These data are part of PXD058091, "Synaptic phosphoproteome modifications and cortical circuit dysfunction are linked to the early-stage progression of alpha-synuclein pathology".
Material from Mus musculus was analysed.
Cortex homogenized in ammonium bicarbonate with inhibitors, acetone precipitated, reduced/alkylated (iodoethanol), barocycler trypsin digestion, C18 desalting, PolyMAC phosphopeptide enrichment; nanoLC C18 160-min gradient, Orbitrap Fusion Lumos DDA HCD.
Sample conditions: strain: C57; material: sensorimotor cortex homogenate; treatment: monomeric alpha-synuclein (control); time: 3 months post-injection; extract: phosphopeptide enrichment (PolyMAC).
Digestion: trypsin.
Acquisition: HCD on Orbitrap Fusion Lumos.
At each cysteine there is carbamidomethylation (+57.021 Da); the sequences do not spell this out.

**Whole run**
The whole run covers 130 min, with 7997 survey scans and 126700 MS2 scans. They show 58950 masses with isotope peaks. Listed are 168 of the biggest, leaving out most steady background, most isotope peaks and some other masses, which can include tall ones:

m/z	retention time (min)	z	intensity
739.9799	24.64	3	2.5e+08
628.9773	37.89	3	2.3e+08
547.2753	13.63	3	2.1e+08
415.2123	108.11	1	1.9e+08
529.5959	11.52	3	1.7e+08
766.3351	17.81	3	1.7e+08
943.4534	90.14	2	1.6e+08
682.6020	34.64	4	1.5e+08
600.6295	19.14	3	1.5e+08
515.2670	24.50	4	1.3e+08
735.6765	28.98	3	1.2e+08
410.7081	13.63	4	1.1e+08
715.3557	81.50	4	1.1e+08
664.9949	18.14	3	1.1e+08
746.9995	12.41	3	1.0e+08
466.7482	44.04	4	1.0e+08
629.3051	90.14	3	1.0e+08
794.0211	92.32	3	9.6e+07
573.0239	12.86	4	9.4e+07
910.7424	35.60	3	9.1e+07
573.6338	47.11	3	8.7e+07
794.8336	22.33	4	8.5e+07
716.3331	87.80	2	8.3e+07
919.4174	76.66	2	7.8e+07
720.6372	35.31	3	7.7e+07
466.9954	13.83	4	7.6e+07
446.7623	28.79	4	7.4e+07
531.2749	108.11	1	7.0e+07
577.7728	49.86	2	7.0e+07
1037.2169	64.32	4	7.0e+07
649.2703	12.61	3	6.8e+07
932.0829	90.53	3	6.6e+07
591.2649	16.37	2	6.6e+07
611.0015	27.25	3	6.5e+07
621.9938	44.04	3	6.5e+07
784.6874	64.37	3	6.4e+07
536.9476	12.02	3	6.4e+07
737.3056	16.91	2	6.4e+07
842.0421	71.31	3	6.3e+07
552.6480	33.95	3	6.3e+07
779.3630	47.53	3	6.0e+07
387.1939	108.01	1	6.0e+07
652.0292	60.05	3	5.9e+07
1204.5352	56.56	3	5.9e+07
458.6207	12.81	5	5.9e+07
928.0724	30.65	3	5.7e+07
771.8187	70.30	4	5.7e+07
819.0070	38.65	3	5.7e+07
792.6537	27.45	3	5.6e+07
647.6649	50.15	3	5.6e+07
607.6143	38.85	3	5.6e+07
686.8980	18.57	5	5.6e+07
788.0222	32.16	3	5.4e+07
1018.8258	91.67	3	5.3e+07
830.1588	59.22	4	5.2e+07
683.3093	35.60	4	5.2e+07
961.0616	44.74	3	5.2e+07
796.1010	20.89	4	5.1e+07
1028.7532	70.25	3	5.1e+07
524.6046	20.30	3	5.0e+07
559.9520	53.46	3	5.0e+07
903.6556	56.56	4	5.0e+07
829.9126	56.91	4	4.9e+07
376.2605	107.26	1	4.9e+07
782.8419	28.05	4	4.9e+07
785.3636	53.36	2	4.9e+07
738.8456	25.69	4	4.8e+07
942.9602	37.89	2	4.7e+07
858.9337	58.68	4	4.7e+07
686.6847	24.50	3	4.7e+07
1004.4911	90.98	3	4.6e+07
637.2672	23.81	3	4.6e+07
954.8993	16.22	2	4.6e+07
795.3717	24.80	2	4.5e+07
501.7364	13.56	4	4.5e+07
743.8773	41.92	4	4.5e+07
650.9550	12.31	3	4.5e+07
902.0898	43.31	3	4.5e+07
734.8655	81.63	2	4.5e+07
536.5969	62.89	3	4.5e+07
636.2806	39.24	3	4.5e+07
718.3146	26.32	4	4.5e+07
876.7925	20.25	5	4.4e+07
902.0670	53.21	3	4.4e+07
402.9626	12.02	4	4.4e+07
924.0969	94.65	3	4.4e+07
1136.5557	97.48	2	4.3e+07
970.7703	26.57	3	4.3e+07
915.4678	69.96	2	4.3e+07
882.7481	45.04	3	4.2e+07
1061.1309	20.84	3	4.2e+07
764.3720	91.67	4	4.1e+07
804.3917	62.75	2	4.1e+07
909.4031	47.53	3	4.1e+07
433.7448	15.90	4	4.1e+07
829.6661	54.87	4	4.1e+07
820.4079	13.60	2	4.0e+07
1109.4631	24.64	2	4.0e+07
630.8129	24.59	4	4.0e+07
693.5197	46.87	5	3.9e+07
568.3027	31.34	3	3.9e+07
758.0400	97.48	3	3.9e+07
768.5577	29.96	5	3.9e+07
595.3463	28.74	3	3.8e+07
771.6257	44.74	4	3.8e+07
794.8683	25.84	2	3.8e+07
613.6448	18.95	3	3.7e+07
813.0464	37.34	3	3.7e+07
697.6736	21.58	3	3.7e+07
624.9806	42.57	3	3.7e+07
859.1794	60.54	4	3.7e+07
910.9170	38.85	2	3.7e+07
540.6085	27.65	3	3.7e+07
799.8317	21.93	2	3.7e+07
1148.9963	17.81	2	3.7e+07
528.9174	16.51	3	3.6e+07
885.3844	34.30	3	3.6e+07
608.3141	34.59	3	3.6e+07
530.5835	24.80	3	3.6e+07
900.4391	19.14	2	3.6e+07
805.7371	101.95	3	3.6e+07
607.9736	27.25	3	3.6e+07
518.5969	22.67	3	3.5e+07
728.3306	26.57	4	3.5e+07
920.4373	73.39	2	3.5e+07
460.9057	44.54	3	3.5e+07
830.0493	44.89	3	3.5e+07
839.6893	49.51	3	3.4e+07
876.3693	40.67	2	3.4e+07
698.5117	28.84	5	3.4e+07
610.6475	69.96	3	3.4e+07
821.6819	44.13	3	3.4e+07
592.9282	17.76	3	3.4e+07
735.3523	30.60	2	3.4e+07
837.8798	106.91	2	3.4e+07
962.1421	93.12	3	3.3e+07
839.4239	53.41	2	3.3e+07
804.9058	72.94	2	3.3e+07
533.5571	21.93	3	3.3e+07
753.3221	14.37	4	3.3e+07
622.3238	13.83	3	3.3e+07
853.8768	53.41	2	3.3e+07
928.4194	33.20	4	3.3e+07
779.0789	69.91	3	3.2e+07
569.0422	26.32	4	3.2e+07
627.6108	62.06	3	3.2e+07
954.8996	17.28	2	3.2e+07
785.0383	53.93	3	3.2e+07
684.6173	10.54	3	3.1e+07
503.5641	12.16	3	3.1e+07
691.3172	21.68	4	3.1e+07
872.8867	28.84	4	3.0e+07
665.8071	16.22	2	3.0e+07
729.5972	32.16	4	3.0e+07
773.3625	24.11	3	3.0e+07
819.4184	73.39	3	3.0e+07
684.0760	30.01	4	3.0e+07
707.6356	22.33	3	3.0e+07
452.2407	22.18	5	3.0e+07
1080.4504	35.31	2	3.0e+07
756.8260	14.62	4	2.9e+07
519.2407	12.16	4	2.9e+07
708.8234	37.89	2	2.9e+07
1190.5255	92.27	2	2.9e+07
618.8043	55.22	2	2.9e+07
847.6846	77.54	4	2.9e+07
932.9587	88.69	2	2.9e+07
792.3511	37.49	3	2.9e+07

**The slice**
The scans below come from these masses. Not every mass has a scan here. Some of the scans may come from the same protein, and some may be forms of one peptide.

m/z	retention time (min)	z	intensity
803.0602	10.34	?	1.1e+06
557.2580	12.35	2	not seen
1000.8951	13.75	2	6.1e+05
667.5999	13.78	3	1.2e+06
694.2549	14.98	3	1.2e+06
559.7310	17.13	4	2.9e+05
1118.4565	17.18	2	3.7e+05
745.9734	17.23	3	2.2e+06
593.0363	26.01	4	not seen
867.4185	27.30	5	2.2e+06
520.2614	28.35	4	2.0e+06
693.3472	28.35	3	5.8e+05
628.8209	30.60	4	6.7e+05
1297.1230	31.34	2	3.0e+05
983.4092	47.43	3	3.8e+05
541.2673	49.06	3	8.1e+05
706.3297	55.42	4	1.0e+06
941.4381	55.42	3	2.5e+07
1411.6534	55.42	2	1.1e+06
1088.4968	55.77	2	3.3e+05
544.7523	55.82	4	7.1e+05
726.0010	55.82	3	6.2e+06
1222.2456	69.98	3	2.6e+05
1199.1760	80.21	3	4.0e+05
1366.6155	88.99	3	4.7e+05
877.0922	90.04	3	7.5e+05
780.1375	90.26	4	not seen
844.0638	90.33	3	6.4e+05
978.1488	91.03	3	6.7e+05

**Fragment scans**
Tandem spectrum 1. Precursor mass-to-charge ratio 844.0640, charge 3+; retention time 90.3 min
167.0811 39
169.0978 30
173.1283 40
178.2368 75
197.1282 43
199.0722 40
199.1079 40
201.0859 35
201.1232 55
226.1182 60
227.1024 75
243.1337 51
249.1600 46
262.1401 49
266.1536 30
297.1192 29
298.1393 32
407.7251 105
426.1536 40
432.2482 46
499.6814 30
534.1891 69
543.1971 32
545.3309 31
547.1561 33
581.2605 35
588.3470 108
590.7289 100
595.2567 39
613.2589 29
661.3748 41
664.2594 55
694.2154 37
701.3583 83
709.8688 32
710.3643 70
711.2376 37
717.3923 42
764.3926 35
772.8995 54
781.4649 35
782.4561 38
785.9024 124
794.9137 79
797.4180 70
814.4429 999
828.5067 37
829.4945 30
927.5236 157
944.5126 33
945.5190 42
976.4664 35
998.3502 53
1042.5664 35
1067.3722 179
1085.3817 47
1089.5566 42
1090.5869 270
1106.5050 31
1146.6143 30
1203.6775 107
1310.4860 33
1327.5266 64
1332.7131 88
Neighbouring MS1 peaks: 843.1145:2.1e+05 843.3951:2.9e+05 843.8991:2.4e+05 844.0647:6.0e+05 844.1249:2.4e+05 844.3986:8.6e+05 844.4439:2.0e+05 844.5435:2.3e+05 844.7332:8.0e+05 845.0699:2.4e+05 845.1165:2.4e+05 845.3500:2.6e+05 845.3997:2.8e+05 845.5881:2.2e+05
Annotated peaks: 588.3470 is y5+, 717.3923 is y6+, 814.4429 is y7+, 407.7251 is y7++, 927.5236 is y8+, 1090.5869 is y9+, 1203.6775 is y10+, 1332.7131 is y11+, 711.2376 is b6+, 998.3502 is b9+, 1085.3817 is b10+, 797.4180 is y7-NH3+, 613.2589 is b6-H3PO4+, 694.2154 is b6-NH3+, 1067.3722 is b10-H2O+, 1310.4860 is b12-NH3+, 173.1283 is int(SI-CO), 199.1079 is int(PE-CO), 201.0859 is int(AE), 201.1232 is int(SI), 227.1024 is int(PE), 243.1337 is int(IE), 298.1393 is int(PEA)
Top hit: QNS(ph)ATESAESIEIYIPEAQTRL (60%); or QNSAT(ph)ESAESIEIYIPEAQTRL (25%)
From: Disks large-associated protein 1 (Dlgap1, Q9D415)

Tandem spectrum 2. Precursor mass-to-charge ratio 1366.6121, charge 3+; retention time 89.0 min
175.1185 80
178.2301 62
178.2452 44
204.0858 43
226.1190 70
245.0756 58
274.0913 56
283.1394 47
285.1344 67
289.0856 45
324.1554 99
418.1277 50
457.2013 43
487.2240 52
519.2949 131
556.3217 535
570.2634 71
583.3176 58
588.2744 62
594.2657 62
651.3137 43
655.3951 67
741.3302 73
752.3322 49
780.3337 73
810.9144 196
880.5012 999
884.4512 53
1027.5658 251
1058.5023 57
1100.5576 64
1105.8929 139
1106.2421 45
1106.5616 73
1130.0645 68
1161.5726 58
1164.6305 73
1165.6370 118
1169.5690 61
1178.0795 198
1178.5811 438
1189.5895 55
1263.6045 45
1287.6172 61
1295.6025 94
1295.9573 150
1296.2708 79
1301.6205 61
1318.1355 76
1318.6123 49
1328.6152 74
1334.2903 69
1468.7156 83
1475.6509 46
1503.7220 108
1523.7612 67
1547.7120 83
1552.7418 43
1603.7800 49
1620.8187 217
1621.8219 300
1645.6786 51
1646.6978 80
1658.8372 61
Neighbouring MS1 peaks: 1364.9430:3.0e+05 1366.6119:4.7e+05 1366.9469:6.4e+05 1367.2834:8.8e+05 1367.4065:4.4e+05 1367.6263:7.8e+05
Annotated peaks: 175.1185 is y1+, 556.3217 is y6+, 655.3951 is y7+, 880.5012 is y9+, 1027.5658 is y10+, 1164.6305 is y11+, 1523.7612 is y16+, 1620.8187 is y17+, 810.9144 is y17++, 884.4512 is y18++, 1178.0795 is y23++, 1468.7156 is y28++, 289.0856 is b2+, 418.1277 is b3+, 1603.7800 is y17-NH3+, 1169.5690 is y23-NH3++, 1645.6786 is b14-H3PO4+, 226.1190 is int(QP), 245.0756 is int(DE), 283.1394 is int(PGGA), 285.1344 is int(HF), 324.1554 is int(PPE), 457.2013 is int(PSGSGA), 1178.5811 is y23++ isotope, 1621.8219 is y17+ isotope
Top hit: (ac)-MDETS(ph)PLVS(ph)PERAQPPEYTFPSGSGAHFPQVPGGAVR (70%); or (ac)-MDET(ph)SPLVS(ph)PERAQPPEYTFPSGSGAHFPQVPGGAVR (10%); or (ac)-MDET(ph)S(ph)PLVSPERAQPPEYTFPSGSGAHFPQVPGGAVR (5%)
From: Phosphatidylinositol 4-kinase type 2-alpha (Pi4k2a, Q2TBE6)

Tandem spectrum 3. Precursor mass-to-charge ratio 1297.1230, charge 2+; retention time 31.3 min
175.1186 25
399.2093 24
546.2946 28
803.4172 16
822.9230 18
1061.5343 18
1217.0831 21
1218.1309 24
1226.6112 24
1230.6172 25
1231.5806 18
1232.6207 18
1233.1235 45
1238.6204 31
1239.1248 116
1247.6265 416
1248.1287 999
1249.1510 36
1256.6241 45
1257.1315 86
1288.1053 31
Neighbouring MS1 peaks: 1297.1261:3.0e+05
Annotated peaks: 175.1186 is y1+, 546.2946 is y4+, 803.4172 is y6+, 399.2093 is b5+, 1247.6265 is precursor-H3PO4++, 1288.1053 is precursor-NH3++, 1248.1287 is precursor-H3PO4++ isotope
Top hit: AGGGRPSSPS(ph)PSVVSEKEKEELER selected as M+1 (20%); or AGGGRPSS(ph)PSPSVVSEKEKEELER selected as M+1 (20%); or AGGGRPS(ph)SPSPSVVSEKEKEELER selected as M+1 (5%); or AGGGRPSSPSPS(ph)VVSEKEKEELER selected as M+1 (5%)
From: Calcium-dependent secretion activator 1 (Cadps, Q80TJ1), if the peptide is right

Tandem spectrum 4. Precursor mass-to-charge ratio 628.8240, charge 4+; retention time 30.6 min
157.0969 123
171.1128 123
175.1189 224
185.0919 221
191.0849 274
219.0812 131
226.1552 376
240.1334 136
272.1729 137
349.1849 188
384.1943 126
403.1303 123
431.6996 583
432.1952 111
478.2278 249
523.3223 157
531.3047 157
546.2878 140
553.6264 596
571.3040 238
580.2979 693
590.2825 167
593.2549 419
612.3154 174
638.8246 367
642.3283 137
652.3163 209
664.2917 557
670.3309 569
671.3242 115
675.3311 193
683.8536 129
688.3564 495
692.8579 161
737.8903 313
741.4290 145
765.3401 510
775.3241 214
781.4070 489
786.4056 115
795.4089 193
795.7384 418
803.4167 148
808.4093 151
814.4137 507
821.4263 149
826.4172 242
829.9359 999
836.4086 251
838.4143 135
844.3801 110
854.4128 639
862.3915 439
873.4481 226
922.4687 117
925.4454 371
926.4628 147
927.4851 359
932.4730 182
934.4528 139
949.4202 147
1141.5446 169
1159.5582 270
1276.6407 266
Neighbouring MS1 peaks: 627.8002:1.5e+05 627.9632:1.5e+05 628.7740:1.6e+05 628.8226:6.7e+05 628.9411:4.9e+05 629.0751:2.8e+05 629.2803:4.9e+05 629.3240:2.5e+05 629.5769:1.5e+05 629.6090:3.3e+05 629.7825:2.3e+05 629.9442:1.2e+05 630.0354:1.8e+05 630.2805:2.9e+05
Annotated peaks: 175.1189 is y1+, 546.2878 is y4+, 675.3311 is y5+, 803.4167 is y6+, 932.4730 is y7+, 1276.6407 is y10+, 638.8246 is y10++, 688.3564 is y11++, 737.8903 is y12++, 781.4070 is y13++, 829.9359 is y14++, 553.6264 is y14+++, 873.4481 is y15++, 795.4089 is y22+++, 814.4137 is y23+++, 670.3309 is b8+, 384.1943 is b9++, 854.4128 is b10+, 786.4056 is y6-NH3+, 821.4263 is y14-NH3++, 652.3163 is b8-H2O+, 836.4086 is b10-H2O+, 642.3283 is a8+, 826.4172 is a10+, 157.0969 is int(PS-CO), 185.0919 is int(PS), 795.7384 is y22+++ isotope
Top hit: AGGGRPSSPSPSVVSEKEKEELER (99%)
From: Calcium-dependent secretion activator 1 (Cadps, Q80TJ1)

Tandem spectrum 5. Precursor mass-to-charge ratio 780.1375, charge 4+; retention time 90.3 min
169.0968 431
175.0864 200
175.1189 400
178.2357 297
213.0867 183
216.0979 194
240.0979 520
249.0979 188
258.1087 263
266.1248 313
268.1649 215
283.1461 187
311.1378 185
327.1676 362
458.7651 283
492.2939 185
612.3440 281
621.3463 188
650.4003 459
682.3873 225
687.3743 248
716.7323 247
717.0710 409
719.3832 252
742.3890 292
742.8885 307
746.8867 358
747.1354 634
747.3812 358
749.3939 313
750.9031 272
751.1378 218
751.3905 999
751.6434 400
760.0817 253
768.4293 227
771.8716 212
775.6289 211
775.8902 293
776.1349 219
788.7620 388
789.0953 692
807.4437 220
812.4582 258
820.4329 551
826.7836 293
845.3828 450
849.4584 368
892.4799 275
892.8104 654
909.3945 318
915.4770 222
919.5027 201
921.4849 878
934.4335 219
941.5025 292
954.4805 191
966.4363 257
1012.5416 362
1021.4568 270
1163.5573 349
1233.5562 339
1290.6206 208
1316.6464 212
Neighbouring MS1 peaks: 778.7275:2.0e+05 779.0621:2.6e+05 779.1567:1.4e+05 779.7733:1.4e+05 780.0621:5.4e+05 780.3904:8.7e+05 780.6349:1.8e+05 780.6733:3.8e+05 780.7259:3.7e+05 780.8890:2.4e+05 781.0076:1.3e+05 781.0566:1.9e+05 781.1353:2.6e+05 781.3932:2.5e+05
Annotated peaks: 175.1189 is y1+, 458.7651 is y7++, 750.9031 is y12++, 807.4437 is y13++, 716.7323 is y17+++, 788.7620 is y19+++, 258.1087 is b2+, 742.3890 is y12-NH3++, 240.0979 is b2-H2O+, 775.6289 is precursor-H2O++++, 775.8902 is precursor-NH3++++, 717.0710 is y17+++ isotope, 742.8885 is y12-NH3++ isotope, 776.1349 is precursor-NH3++++ isotope, 789.0953 is y19+++ isotope
Top hit: EQS(ph)ESLSELRQHLQLVEDETELLRR (35%); or EQSES(ph)LSELRQHLQLVEDETELLRR (35%); or EQSESLS(ph)ELRQHLQLVEDETELLRR (15%)
From: Microtubule cross-linking factor 3 (Mtcl3, Q6NZL0)
Likely interfering peptide: HQILEQAVEDYAETVHQLSK (3+, m/z 780.06): 266.1248 is b2+, 492.2939 is b4+, 612.3440 is y5+, 749.3939 is b6+, 812.4582 is y7+, 820.4329 is b7+, 919.5027 is b8+, 941.5025 is y8+, 1012.5416 is y9+

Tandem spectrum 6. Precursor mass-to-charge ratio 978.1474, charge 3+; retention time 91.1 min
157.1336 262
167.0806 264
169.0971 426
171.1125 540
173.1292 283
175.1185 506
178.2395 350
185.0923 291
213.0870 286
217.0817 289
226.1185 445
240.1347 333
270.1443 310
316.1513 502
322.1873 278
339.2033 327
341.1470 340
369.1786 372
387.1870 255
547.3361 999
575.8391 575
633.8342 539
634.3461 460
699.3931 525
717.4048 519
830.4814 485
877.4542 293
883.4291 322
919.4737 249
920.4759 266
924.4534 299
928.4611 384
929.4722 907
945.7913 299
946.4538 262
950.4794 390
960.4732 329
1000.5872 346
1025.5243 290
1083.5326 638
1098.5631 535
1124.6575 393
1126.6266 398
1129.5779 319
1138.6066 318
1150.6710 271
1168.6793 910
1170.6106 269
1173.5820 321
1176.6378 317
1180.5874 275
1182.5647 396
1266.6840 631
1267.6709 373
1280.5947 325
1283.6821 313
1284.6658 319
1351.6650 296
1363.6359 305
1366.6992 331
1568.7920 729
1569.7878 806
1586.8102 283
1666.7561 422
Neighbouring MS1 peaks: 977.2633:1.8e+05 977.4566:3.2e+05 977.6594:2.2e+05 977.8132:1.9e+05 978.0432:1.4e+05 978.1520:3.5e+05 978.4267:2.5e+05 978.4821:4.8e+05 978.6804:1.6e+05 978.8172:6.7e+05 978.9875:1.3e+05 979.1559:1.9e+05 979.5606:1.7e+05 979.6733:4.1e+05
Annotated peaks: 175.1185 is y1+, 322.1873 is y2+, 547.3361 is y4+, 928.4611 is y7+, 1098.5631 is y9+, 1266.6840 is y11+, 633.8342 is y11++, 1180.5874 is y20++, 171.1125 is b2+, 387.1870 is b4+, 1666.7561 is b15+, 946.4538 is b18++, 717.4048 is y6-H3PO4+, 830.4814 is y7-H3PO4+, 1000.5872 is y9-H3PO4+, 1168.6793 is y11-H3PO4+, 240.1347 is b3-H2O+, 369.1786 is b4-H2O+, 1025.5243 is b10-H3PO4+, 1138.6066 is b11-H3PO4+, 1568.7920 is b15-H3PO4+, 226.1185 is int(PAG), 316.1513 is int(VSE), 339.2033 is int(PAGL), 341.1470 is int(DPAG), 1569.7878 is b15-H3PO4+ isotope
Top hit: AVSEVSINRS(ph)LDSLDPAGLLTS(ph)PKFR (45%); or AVSEVS(ph)INRSLDSLDPAGLLTS(ph)PKFR (25%); or AVSEVSINRSLDS(ph)LDPAGLLTS(ph)PKFR (20%)
From: Disks large-associated protein 1 (Dlgap1, Q9D415)

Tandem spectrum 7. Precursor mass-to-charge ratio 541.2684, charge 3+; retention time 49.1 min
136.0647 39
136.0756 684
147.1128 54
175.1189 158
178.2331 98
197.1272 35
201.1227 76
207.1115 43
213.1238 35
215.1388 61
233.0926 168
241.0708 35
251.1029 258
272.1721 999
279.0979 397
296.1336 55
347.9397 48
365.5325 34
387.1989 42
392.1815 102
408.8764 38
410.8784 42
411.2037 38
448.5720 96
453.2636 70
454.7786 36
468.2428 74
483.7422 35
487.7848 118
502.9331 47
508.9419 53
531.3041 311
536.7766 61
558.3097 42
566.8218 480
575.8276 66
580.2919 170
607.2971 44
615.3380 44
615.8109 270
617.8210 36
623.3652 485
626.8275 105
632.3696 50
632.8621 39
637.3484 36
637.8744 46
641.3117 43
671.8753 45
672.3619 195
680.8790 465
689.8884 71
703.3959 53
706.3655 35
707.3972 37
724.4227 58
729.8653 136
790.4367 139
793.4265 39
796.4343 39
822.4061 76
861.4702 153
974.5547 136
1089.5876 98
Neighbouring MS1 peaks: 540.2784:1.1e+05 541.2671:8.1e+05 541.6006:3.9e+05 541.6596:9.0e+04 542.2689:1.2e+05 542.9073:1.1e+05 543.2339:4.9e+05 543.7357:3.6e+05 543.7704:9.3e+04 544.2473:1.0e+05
Annotated peaks: 175.1189 is y1+, 272.1721 is y2+, 822.4061 is y7+, 468.2428 is y8++, 536.7766 is y9++, 580.2919 is y10++, 615.8109 is y11++, 410.8784 is y11+++, 448.5720 is y12+++, 729.8653 is y13++, 279.0979 is b2+, 392.1815 is b3+, 724.4227 is y7-H3PO4+, 974.5547 is y9-H3PO4+, 487.7848 is y9-H3PO4++, 531.3041 is y10-H3PO4++, 566.8218 is y11-H3PO4++, 607.2971 is y11-NH3++, 623.3652 is y12-H3PO4++, 680.8790 is y13-H3PO4++, 626.8275 is b12-H3PO4++, 251.1029 is a2+, 296.1336 is int(ASH), 136.0756 is immonium Y
Top hit: YDLASHLGIRGS(ph)PR (99%)
From: Microtubule cross-linking factor 3 (Mtcl3, Q6NZL0)

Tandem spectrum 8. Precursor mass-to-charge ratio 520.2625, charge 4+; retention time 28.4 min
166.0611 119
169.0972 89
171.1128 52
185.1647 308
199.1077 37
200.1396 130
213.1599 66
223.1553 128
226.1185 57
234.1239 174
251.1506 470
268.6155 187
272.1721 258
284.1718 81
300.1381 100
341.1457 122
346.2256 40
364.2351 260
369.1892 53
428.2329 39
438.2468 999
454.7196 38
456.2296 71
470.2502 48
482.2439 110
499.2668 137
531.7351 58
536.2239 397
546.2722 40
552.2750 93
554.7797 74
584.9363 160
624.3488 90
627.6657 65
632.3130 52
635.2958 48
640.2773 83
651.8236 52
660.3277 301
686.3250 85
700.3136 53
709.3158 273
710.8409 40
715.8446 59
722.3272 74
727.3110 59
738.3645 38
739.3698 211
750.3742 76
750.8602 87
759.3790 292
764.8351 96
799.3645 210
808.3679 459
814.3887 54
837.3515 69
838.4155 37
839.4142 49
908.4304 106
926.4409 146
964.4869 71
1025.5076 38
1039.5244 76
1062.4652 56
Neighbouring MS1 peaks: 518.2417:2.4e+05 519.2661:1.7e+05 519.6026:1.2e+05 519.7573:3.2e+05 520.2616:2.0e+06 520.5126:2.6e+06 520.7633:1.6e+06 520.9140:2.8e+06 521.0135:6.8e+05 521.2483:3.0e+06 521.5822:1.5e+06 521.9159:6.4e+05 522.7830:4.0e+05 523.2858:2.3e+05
Annotated peaks: 284.1718 is y2+, 470.2502 is y3+, 686.3250 is y5+, 814.3887 is y6+, 1039.5244 is y8+, 709.3158 is y11++, 808.3679 is y13++, 584.9363 is y14+++, 660.3277 is y16+++, 213.1599 is b2+, 554.7797 is y9-H3PO4++, 700.3136 is y11-H2O++, 759.3790 is y13-H3PO4++, 799.3645 is y13-H2O++, 185.1647 is a2+, 364.2351 is int(ILH)
Top hit: VILHPTPNS(ph)PKQSEWHK (99%)
From: Calcium-dependent secretion activator 1 (Cadps, Q80TJ1)

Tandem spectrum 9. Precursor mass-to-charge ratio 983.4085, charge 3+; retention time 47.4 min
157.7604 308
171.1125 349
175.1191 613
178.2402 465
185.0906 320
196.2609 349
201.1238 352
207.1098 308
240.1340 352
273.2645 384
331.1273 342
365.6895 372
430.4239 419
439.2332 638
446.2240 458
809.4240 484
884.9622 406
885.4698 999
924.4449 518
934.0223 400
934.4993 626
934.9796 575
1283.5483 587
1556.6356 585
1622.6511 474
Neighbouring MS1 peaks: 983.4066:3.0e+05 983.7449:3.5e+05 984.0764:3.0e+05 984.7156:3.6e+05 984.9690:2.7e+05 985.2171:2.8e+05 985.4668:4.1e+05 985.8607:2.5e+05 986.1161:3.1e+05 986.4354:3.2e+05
Annotated peaks: 175.1191 is y1+, 439.2332 is y3+, 809.4240 is y6+, 924.4449 is y7+, 1283.5483 is y10+, 1556.6356 is y13+, 171.1125 is b2+
Top hit: VAQT(ph)PDSSDGGLSPSGEDEDDEQLTYR (45%); or VAQTPDSSDGGLS(ph)PSGEDEDDEQLTYR (30%); or VAQTPDS(ph)SDGGLSPSGEDEDDEQLTYR (5%); or VAQTPDSS(ph)DGGLSPSGEDEDDEQLTYR (5%)
From: F-box only protein 10 (Fbxo10, Q7TQF2)

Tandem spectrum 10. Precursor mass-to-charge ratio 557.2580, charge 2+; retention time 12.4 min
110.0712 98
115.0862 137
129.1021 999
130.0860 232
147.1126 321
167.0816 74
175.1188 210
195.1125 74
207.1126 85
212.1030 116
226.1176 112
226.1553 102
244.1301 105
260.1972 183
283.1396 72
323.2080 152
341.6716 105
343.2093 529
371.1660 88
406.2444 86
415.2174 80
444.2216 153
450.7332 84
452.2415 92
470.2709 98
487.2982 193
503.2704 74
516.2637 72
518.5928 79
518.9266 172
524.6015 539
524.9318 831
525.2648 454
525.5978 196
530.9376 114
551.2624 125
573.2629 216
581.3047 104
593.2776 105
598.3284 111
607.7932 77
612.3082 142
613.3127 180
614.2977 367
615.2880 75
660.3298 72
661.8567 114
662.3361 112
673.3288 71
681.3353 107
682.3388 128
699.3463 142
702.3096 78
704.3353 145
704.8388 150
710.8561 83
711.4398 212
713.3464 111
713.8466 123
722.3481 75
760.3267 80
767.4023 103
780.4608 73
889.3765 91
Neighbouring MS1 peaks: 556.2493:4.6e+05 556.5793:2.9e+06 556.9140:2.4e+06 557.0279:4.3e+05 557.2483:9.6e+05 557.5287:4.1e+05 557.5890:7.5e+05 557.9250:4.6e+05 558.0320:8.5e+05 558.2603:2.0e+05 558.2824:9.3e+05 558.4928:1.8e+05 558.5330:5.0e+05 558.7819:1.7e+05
Annotated peaks: no ion series assigned
Top hit: none found

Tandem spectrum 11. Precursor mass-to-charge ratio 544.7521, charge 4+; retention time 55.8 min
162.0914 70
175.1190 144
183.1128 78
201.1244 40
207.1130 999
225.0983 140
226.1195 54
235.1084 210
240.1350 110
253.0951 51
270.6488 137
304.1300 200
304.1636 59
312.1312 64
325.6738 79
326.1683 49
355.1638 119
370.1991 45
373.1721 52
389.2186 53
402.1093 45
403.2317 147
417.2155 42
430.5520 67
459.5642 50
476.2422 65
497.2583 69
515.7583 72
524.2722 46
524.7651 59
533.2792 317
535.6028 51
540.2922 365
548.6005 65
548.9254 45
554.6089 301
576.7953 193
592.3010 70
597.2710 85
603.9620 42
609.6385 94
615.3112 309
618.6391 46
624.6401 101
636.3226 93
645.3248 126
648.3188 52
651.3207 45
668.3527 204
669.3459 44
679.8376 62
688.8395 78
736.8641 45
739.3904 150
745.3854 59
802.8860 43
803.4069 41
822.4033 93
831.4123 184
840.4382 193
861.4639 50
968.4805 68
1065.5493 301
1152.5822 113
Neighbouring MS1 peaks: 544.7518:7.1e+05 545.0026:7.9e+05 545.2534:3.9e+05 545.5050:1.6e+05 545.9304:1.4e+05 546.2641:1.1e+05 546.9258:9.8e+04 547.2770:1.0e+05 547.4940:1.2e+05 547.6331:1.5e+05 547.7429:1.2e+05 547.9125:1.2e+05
Annotated peaks: 175.1190 is y1+, 304.1636 is y2+, 403.2317 is y3+, 540.2922 is y4+, 270.6488 is y4++, 668.3527 is y5+, 739.3904 is y6+, 370.1991 is y6++, 840.4382 is y7+, 1065.5493 is y9+, 533.2792 is y9++, 1152.5822 is y10+, 576.7953 is y10++, 645.3248 is y11++, 430.5520 is y11+++, 688.8395 is y12++, 459.5642 is y12+++, 745.3854 is y13++, 497.2583 is y13+++, 535.6028 is y14+++, 831.4123 is y15++, 554.6089 is y15+++, 592.3010 is y16+++, 235.1084 is b2+, 402.1093 is b3+, 651.3207 is y5-NH3+, 325.6738 is y5-H2O++, 326.1683 is y5-NH3++, 476.2422 is y8-NH3++, 524.2722 is y9-H2O++, 524.7651 is y9-NH3++, 636.3226 is y11-H2O++, 679.8376 is y12-H2O++, 736.8641 is y13-NH3++, 822.4033 is y15-H2O++, 304.1300 is b3-H3PO4+, 417.2155 is b4-H3PO4+, 207.1130 is a2+, 183.1128 is int(LS-H2O), 201.1244 is int(LS), 225.0983 is int(SH), 226.1195 is int(PQ), 312.1312 is int(SHS), 373.1721 is int(GDLS)
Top hit: SFS(ph)LGDLSHSPQTAQHVER (90%); or S(ph)FSLGDLSHSPQTAQHVER (5%)
From: Coiled-coil domain-containing protein 177 (Ccdc177, Q3UHB8)

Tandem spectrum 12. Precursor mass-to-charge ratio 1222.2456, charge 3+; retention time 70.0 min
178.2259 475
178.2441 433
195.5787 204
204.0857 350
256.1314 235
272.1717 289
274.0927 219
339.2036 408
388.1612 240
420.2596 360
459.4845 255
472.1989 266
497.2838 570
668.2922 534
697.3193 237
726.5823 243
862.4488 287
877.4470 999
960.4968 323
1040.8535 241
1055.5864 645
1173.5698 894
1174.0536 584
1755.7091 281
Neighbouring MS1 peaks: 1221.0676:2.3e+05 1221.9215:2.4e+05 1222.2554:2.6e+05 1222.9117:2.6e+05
Annotated peaks: no ion series assigned
Top hit: no reliable match

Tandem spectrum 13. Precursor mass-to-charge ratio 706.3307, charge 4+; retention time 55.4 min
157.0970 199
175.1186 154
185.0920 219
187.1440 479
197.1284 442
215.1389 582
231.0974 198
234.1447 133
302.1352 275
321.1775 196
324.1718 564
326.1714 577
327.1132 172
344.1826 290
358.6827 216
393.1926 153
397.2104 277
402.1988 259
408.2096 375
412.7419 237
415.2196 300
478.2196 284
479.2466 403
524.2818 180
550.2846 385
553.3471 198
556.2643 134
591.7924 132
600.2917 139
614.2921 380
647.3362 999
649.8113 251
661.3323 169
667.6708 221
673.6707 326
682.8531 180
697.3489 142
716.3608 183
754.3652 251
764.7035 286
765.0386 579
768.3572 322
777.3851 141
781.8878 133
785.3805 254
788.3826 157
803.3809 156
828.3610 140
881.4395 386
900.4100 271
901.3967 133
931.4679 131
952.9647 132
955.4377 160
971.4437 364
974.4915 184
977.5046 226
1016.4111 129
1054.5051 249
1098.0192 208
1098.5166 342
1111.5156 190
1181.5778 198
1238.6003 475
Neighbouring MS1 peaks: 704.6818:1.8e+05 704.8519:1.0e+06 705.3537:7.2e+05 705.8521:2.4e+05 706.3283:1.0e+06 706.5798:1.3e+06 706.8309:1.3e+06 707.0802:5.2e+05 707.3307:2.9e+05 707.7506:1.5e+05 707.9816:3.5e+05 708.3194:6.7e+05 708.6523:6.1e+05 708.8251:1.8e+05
Annotated peaks: 234.1447 is y2+, 321.1775 is y3+, 408.2096 is y4+, 479.2466 is y5+, 550.2846 is y6+, 647.3362 is y7+, 324.1718 is y7++, 215.1389 is b2+, 344.1826 is b3+, 415.2196 is b4+, 716.3608 is y8-H3PO4+, 358.6827 is y8-H3PO4++, 402.1988 is y9-H3PO4++, 197.1284 is b2-H2O+, 326.1714 is b3-H2O+, 397.2104 is b4-H2O+, 828.3610 is b8-H2O+, 754.3652 is b15-H2O++, 187.1440 is a2+, 157.0970 is int(VG), 185.0920 is int(PS), 231.0974 is int(TE), 302.1352 is int(TEA)
Top hit: LTEAPSCSVSISHVGPIADSS(ph)PAASSSK (90%)
From: PHD finger protein 24 (Phf24, Q80TL4)

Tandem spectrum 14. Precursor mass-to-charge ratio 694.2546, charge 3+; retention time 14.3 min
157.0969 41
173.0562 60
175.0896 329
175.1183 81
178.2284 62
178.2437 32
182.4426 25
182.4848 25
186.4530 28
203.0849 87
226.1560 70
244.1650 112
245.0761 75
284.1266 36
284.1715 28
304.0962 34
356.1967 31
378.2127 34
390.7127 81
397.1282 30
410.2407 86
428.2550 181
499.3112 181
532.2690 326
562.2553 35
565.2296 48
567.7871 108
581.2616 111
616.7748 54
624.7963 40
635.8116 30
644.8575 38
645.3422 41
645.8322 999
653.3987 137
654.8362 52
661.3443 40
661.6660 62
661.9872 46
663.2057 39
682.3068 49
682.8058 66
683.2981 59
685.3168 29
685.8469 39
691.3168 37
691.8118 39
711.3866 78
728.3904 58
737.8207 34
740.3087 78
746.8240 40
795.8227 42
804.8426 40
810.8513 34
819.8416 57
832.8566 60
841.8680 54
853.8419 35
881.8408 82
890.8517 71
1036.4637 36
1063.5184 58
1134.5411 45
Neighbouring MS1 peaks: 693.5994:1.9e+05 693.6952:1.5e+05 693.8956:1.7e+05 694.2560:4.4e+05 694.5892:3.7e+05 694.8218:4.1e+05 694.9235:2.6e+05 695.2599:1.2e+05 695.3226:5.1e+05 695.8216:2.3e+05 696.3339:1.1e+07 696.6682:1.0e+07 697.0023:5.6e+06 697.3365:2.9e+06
Annotated peaks: 244.1650 is y2+, 428.2550 is y4+, 653.3987 is y6+, 1036.4637 is y9+, 562.2553 is y10++, 203.0849 is b2+, 226.1560 is y2-H2O+, 157.0969 is y3-H2O++, 410.2407 is y4-H2O+, 740.3087 is y14-H3PO4++, 890.8517 is y17-H3PO4++, 175.0896 is a2+, 304.0962 is int(MGD)
Top hit: AMGDEDS(ph)GDSDTS(ph)PKPSPK (55%); or AMGDEDSGDS(ph)DTS(ph)PKPSPK (10%); or AMGDEDS(ph)GDSDT(ph)SPKPSPK (10%); or AMGDEDS(ph)GDS(ph)DTSPKPSPK (10%)
From: Disks large-associated protein 1 (Dlgap1, Q9D415)

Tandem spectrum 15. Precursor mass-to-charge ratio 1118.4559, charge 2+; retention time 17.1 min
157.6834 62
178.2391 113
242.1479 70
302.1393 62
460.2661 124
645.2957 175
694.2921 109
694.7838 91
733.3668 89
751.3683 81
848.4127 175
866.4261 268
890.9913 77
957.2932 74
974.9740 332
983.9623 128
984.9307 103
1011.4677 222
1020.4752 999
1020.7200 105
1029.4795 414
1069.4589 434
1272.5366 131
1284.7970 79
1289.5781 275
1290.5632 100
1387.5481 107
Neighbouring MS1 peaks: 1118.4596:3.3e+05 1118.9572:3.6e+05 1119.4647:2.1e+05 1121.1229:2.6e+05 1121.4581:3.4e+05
Annotated peaks: 460.2661 is y3+, 866.4261 is y7+, 1387.5481 is y11+, 694.2921 is y11++, 242.1479 is b3+, 1289.5781 is y11-H3PO4+, 645.2957 is y11-H3PO4++, 751.3683 is b10-H3PO4+, 848.4127 is b11-H3PO4+, 1069.4589 is precursor-H3PO4++
Top hit: VAAAAGSGPS(ph)PPCS(ph)PGHDRER (85%)
From: Phosphatidylinositol 4-kinase type 2-alpha (Pi4k2a, Q2TBE6)

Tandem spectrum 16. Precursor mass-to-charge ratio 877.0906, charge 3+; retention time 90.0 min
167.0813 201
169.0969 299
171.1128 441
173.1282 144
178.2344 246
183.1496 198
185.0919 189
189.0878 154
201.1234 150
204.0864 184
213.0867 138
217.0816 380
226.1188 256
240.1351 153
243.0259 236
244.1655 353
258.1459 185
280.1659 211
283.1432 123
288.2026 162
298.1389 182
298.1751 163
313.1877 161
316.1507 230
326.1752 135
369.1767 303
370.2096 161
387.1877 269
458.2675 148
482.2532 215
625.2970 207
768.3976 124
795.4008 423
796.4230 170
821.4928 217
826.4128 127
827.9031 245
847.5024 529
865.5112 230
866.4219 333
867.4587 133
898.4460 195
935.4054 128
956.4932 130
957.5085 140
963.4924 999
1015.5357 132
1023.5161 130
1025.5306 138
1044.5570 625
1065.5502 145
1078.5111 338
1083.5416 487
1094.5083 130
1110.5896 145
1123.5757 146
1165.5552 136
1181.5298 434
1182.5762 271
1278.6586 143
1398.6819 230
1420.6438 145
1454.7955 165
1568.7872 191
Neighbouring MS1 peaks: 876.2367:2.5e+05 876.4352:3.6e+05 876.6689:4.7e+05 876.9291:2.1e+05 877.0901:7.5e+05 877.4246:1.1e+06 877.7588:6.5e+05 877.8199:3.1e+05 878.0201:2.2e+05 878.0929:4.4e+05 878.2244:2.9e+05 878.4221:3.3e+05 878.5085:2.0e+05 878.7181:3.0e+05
Annotated peaks: 244.1655 is y2+, 625.2970 is y5+, 795.4008 is y7+, 963.4924 is y9+, 482.2532 is y9++, 1078.5111 is y10+, 171.1128 is b2+, 258.1459 is b3+, 387.1877 is b4+, 313.1877 is y3-H3PO4+, 865.5112 is y9-H3PO4+, 1023.5161 is y19-H3PO4++, 240.1351 is b3-H2O+, 369.1767 is b4-H2O+, 1025.5306 is b10-H3PO4+, 1420.6438 is b13-H2O+, 1568.7872 is b15-H3PO4+, 226.1188 is int(PAG), 298.1389 is int(VSE-H2O), 316.1507 is int(VSE)
Top hit: AVSEVS(ph)INRSLDSLDPAGLLTS(ph)PK (40%); or AVSEVSINRS(ph)LDSLDPAGLLTS(ph)PK (30%); or AVSEVSINRSLDS(ph)LDPAGLLTS(ph)PK (25%)
From: Disks large-associated protein 1 (Dlgap1, Q9D415)

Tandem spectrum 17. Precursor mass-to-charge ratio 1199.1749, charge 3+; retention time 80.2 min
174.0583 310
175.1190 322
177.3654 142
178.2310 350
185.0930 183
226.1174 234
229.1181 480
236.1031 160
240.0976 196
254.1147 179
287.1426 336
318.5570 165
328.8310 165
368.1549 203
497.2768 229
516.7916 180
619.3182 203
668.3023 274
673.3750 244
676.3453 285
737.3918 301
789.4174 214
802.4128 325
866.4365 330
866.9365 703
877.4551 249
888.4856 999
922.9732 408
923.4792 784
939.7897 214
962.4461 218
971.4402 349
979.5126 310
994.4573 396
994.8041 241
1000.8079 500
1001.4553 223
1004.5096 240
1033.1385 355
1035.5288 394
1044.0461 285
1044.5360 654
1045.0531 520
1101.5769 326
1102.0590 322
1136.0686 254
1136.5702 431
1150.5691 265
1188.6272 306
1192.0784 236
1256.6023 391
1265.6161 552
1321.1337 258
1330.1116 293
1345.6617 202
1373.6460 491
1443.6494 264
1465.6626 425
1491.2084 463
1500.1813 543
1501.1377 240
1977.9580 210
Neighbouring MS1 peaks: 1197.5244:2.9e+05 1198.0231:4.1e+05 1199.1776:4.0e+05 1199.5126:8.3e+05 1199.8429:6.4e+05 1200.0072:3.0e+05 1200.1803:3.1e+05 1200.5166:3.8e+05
Annotated peaks: 175.1190 is y1+, 619.3182 is y7+, 676.3453 is y8+, 789.4174 is y9+, 888.4856 is y10+, 1188.6272 is y13+, 737.3918 is y15++, 866.4365 is y17++, 922.9732 is y18++, 979.5126 is y19++, 1044.0461 is y20++, 1465.6626 is y27++, 174.0583 is b1+, 287.1426 is b2+, 1035.5288 is y20-NH3++, 1136.0686 is y22-H3PO4++, 1500.1813 is y28-H3PO4++, 923.4792 is y18++ isotope, 1136.5702 is y22-H3PO4++ isotope
Top hit: (ac)-MLDPS(ph)SSEEES(ph)DEILEEERGKDVLGSAASGAR (45%); or (ac)-MLDPSSS(ph)EEES(ph)DEILEEERGKDVLGSAASGAR (20%); or (ac)-MLDPSS(ph)SEEES(ph)DEILEEERGKDVLGSAASGAR (20%); or (ac)-MLDPS(ph)SS(ph)EEESDEILEEERGKDVLGSAASGAR (5%)
From: Calcium-dependent secretion activator 1 (Cadps, Q80TJ1)

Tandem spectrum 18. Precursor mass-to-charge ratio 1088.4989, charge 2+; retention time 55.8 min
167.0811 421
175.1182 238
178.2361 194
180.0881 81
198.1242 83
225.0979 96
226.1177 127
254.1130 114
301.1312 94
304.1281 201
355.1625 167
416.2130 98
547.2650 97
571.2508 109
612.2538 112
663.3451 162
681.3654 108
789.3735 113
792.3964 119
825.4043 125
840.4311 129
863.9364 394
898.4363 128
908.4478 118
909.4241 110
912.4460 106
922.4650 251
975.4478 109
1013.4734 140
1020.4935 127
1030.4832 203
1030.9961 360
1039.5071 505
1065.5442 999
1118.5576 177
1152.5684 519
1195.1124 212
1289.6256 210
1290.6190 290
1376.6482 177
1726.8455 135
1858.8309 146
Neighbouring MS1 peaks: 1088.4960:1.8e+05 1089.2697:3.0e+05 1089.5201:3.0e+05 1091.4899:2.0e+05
Annotated peaks: 175.1182 is y1+, 840.4311 is y7+, 1065.5442 is y9+, 1152.5684 is y10+, 1289.6256 is y11+, 1376.6482 is y12+, 922.4650 is y17-H3PO4++, 304.1281 is b3-H3PO4+, 789.3735 is b8-H3PO4+, 1013.4734 is b10-H3PO4+, 1039.5071 is precursor-H3PO4++, 198.1242 is int(PQ-CO), 225.0979 is int(SH), 226.1177 is int(PQ), 1290.6190 is y11+ isotope
Top hit: SFS(ph)LGDLSHSPQTAQHVER (50%); or S(ph)FSLGDLSHSPQTAQHVER (40%)
From: Coiled-coil domain-containing protein 177 (Ccdc177, Q3UHB8)

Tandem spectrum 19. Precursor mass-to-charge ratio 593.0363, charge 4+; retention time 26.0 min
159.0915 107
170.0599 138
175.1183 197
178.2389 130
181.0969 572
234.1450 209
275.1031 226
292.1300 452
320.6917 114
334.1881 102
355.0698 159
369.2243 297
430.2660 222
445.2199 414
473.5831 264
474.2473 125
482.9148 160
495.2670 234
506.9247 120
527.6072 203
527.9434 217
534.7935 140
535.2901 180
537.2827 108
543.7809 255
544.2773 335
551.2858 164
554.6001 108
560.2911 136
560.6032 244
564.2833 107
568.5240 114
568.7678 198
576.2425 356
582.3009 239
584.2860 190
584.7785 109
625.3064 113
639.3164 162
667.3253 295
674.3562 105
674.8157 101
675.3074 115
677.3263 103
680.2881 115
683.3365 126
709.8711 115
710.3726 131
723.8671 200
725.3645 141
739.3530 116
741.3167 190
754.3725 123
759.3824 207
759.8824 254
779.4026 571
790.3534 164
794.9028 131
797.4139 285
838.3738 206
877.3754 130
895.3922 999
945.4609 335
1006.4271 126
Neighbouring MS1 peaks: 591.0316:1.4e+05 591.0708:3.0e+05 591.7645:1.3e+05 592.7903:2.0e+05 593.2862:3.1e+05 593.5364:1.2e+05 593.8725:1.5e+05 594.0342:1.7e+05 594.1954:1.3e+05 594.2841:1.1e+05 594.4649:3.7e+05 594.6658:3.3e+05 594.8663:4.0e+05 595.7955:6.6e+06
Annotated peaks: 175.1183 is y1+, 369.2243 is y3+, 334.1881 is b5++, 667.3253 is b12++, 445.2199 is b12+++, 723.8671 is b13++, 482.9148 is b13+++, 759.3824 is b14++, 794.9028 is b15++, 495.2670 is y5-H3PO4+, 582.3009 is y6-H3PO4+, 759.8824 is b14++ isotope
Top hit: YRPLHNAASHEGLAATSGS(ph)PPR (90%)
From: Sterile alpha motif domain-containing protein 14 (Samd14, Q8K070)

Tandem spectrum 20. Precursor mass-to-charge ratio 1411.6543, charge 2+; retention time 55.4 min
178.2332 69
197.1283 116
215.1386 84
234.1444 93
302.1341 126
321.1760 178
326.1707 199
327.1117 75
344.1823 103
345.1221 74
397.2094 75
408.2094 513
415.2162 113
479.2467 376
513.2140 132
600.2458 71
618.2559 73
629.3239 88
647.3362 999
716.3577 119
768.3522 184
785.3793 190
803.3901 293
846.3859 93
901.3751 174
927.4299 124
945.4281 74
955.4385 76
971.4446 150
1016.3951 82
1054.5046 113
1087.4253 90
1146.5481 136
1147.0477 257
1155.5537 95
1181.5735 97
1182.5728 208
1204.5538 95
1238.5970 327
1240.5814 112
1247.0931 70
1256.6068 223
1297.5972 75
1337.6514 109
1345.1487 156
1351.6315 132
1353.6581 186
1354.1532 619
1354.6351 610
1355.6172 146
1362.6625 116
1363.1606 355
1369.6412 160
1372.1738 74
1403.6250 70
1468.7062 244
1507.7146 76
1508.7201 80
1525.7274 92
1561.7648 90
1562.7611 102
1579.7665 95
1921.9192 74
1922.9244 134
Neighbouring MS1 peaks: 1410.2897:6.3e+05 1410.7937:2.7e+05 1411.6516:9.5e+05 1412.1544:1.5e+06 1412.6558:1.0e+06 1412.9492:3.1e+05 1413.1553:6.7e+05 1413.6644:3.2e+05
Same neutral mass as scan 13, in a different charge state and at about the same time. Recurring here: scan 13's b2+, b3+, b4+, y2+, y3+, y4+, y5+ and y7+.
Annotated peaks: 234.1444 is y2+, 321.1760 is y3+, 408.2094 is y4+, 479.2467 is y5+, 647.3362 is y7+, 901.3751 is y9+, 1016.3951 is y10+, 1087.4253 is y11+, 1204.5538 is y24++, 215.1386 is b2+, 344.1823 is b3+, 415.2162 is b4+, 945.4281 is b9+, 1369.6412 is b13+, 1468.7062 is b14+, 1525.7274 is b15+, 1921.9192 is b19+, 629.3239 is y7-H2O+, 716.3577 is y8-H3PO4+, 803.3901 is y9-H3PO4+, 1256.6068 is y14-H3PO4+, 1579.7665 is y17-H3PO4+, 1155.5537 is y24-H3PO4++, 197.1283 is b2-H2O+, 326.1707 is b3-H2O+, 397.2094 is b4-H2O+, 927.4299 is b9-H2O+, 1351.6315 is b13-H2O+, 1507.7146 is b15-H2O+, 1362.6625 is precursor-H3PO4++, 302.1341 is int(TEA), 327.1117 is int(PSC-H2O), 345.1221 is int(PSC), 618.2559 is int(PSCSVS), 1363.1606 is precursor-H3PO4++ isotope, 1508.7201 is b15-H2O+ isotope, 1922.9244 is b19+ isotope
Top hit: LTEAPSCSVSISHVGPIADSS(ph)PAASSSK (95%)
From: PHD finger protein 24 (Phf24, Q80TL4)

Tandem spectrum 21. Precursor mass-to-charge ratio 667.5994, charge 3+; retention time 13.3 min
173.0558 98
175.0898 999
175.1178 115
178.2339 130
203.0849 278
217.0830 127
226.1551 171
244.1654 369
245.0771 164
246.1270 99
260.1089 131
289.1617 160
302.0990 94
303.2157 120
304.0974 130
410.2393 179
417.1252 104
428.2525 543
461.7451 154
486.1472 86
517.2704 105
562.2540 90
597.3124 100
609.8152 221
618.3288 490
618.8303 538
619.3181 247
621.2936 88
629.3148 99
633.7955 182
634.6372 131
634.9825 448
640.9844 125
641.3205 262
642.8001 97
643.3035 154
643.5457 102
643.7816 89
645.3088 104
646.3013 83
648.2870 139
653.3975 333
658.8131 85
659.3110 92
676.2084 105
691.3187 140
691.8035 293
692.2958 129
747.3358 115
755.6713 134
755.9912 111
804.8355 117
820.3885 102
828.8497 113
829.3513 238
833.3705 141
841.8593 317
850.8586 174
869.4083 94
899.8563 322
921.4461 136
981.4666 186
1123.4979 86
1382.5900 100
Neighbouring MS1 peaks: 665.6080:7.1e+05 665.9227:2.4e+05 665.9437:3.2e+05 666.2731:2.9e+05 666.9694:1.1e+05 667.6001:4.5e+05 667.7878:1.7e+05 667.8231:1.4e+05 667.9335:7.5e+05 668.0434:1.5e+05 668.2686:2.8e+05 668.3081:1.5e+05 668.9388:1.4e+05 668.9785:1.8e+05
Annotated peaks: 244.1654 is y2+, 428.2525 is y4+, 653.3975 is y6+, 820.3885 is y7+, 921.4461 is y8+, 1123.4979 is y10+, 562.2540 is y10++, 648.2870 is y12++, 1382.5900 is y13+, 691.8035 is y13++, 899.8563 is y17++, 203.0849 is b2+, 260.1089 is b3+, 226.1551 is y2-H2O+, 410.2393 is y4-H2O+, 642.8001 is y13-H3PO4++, 804.8355 is y15-H2O++, 850.8586 is y17-H3PO4++, 175.0898 is a2+, 302.0990 is int(GDE), 304.0974 is int(MGD), 417.1252 is int(GDED)
Top hit: AMGDEDSGDSDTS(ph)PKPSPK (95%)
From: Disks large-associated protein 1 (Dlgap1, Q9D415)

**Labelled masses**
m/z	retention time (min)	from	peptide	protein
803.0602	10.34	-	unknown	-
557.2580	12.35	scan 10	unknown	-
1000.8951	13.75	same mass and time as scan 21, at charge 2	AMGDEDSGDSDTS(ph)PKPSPK	Dlgap1
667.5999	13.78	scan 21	AMGDEDSGDSDTS(ph)PKPSPK	Dlgap1
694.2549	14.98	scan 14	AMGDEDS(ph)GDSDTS(ph)PKPSPK (site uncertain)	Dlgap1
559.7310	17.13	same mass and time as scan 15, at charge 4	VAAAAGSGPS(ph)PPCS(ph)PGHDRER	Pi4k2a
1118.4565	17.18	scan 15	VAAAAGSGPS(ph)PPCS(ph)PGHDRER	Pi4k2a
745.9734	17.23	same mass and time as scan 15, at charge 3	VAAAAGSGPS(ph)PPCS(ph)PGHDRER	Pi4k2a
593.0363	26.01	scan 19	YRPLHNAASHEGLAATSGS(ph)PPR	Samd14
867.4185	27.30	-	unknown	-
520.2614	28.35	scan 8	VILHPTPNS(ph)PKQSEWHK	Cadps
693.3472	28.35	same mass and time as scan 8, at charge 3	VILHPTPNS(ph)PKQSEWHK	Cadps
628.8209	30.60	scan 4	AGGGRPSSPSPSVVSEKEKEELER	Cadps
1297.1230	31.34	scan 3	AGGGRPSSPS(ph)PSVVSEKEKEELER selected as M+1 (only a guess)	Cadps, if the peptide is right
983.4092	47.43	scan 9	VAQT(ph)PDSSDGGLSPSGEDEDDEQLTYR (site uncertain)	Fbxo10
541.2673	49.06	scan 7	YDLASHLGIRGS(ph)PR	Mtcl3
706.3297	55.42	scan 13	LTEAPSCSVSISHVGPIADSS(ph)PAASSSK	Phf24
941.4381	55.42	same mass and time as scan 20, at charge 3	LTEAPSCSVSISHVGPIADSS(ph)PAASSSK	Phf24
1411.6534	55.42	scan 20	LTEAPSCSVSISHVGPIADSS(ph)PAASSSK	Phf24
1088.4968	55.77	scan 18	SFS(ph)LGDLSHSPQTAQHVER (site uncertain)	Ccdc177
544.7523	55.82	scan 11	SFS(ph)LGDLSHSPQTAQHVER (site uncertain)	Ccdc177
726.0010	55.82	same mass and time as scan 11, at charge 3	SFS(ph)LGDLSHSPQTAQHVER (site uncertain)	Ccdc177
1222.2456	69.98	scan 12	unknown	-
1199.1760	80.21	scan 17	(ac)-MLDPS(ph)SSEEES(ph)DEILEEERGKDVLGSAASGAR (site uncertain)	Cadps
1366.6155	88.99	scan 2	(ac)-MDETS(ph)PLVS(ph)PERAQPPEYTFPSGSGAHFPQVPGGAVR (site uncertain)	Pi4k2a
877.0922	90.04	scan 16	AVSEVS(ph)INRSLDSLDPAGLLTS(ph)PK (site uncertain)	Dlgap1
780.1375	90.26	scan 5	EQS(ph)ESLSELRQHLQLVEDETELLRR (site uncertain)	Mtcl3
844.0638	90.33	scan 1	QNS(ph)ATESAESIEIYIPEAQTRL (site uncertain)	Dlgap1
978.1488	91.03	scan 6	AVSEVSINRS(ph)LDSLDPAGLLTS(ph)PKFR (site uncertain)	Dlgap1

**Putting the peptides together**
- Scans 1, 6, 14, 16 and 21: 4 peptides of Disks large-associated protein 1 (Dlgap1, Q9D415). These scans cover residues 356-374, 416-441 and 971-992 of its 992 residues.
- Scans 2 and 15: 2 peptides of Phosphatidylinositol 4-kinase type 2-alpha (Pi4k2a, Q2TBE6). These scans cover residues 1-58 of its 479 residues.
- Scans 4, 8 and 17: 3 peptides of Calcium-dependent secretion activator 1 (Cadps, Q80TJ1). These scans cover residues 1-32, 82-105 and 478-494 of its 1355 residues. Scan 3 may belong here too.
- Scans 5 and 7: 2 peptides of Microtubule cross-linking factor 3 (Mtcl3, Q6NZL0). These scans cover residues 635-659 and 734-747 of its 945 residues.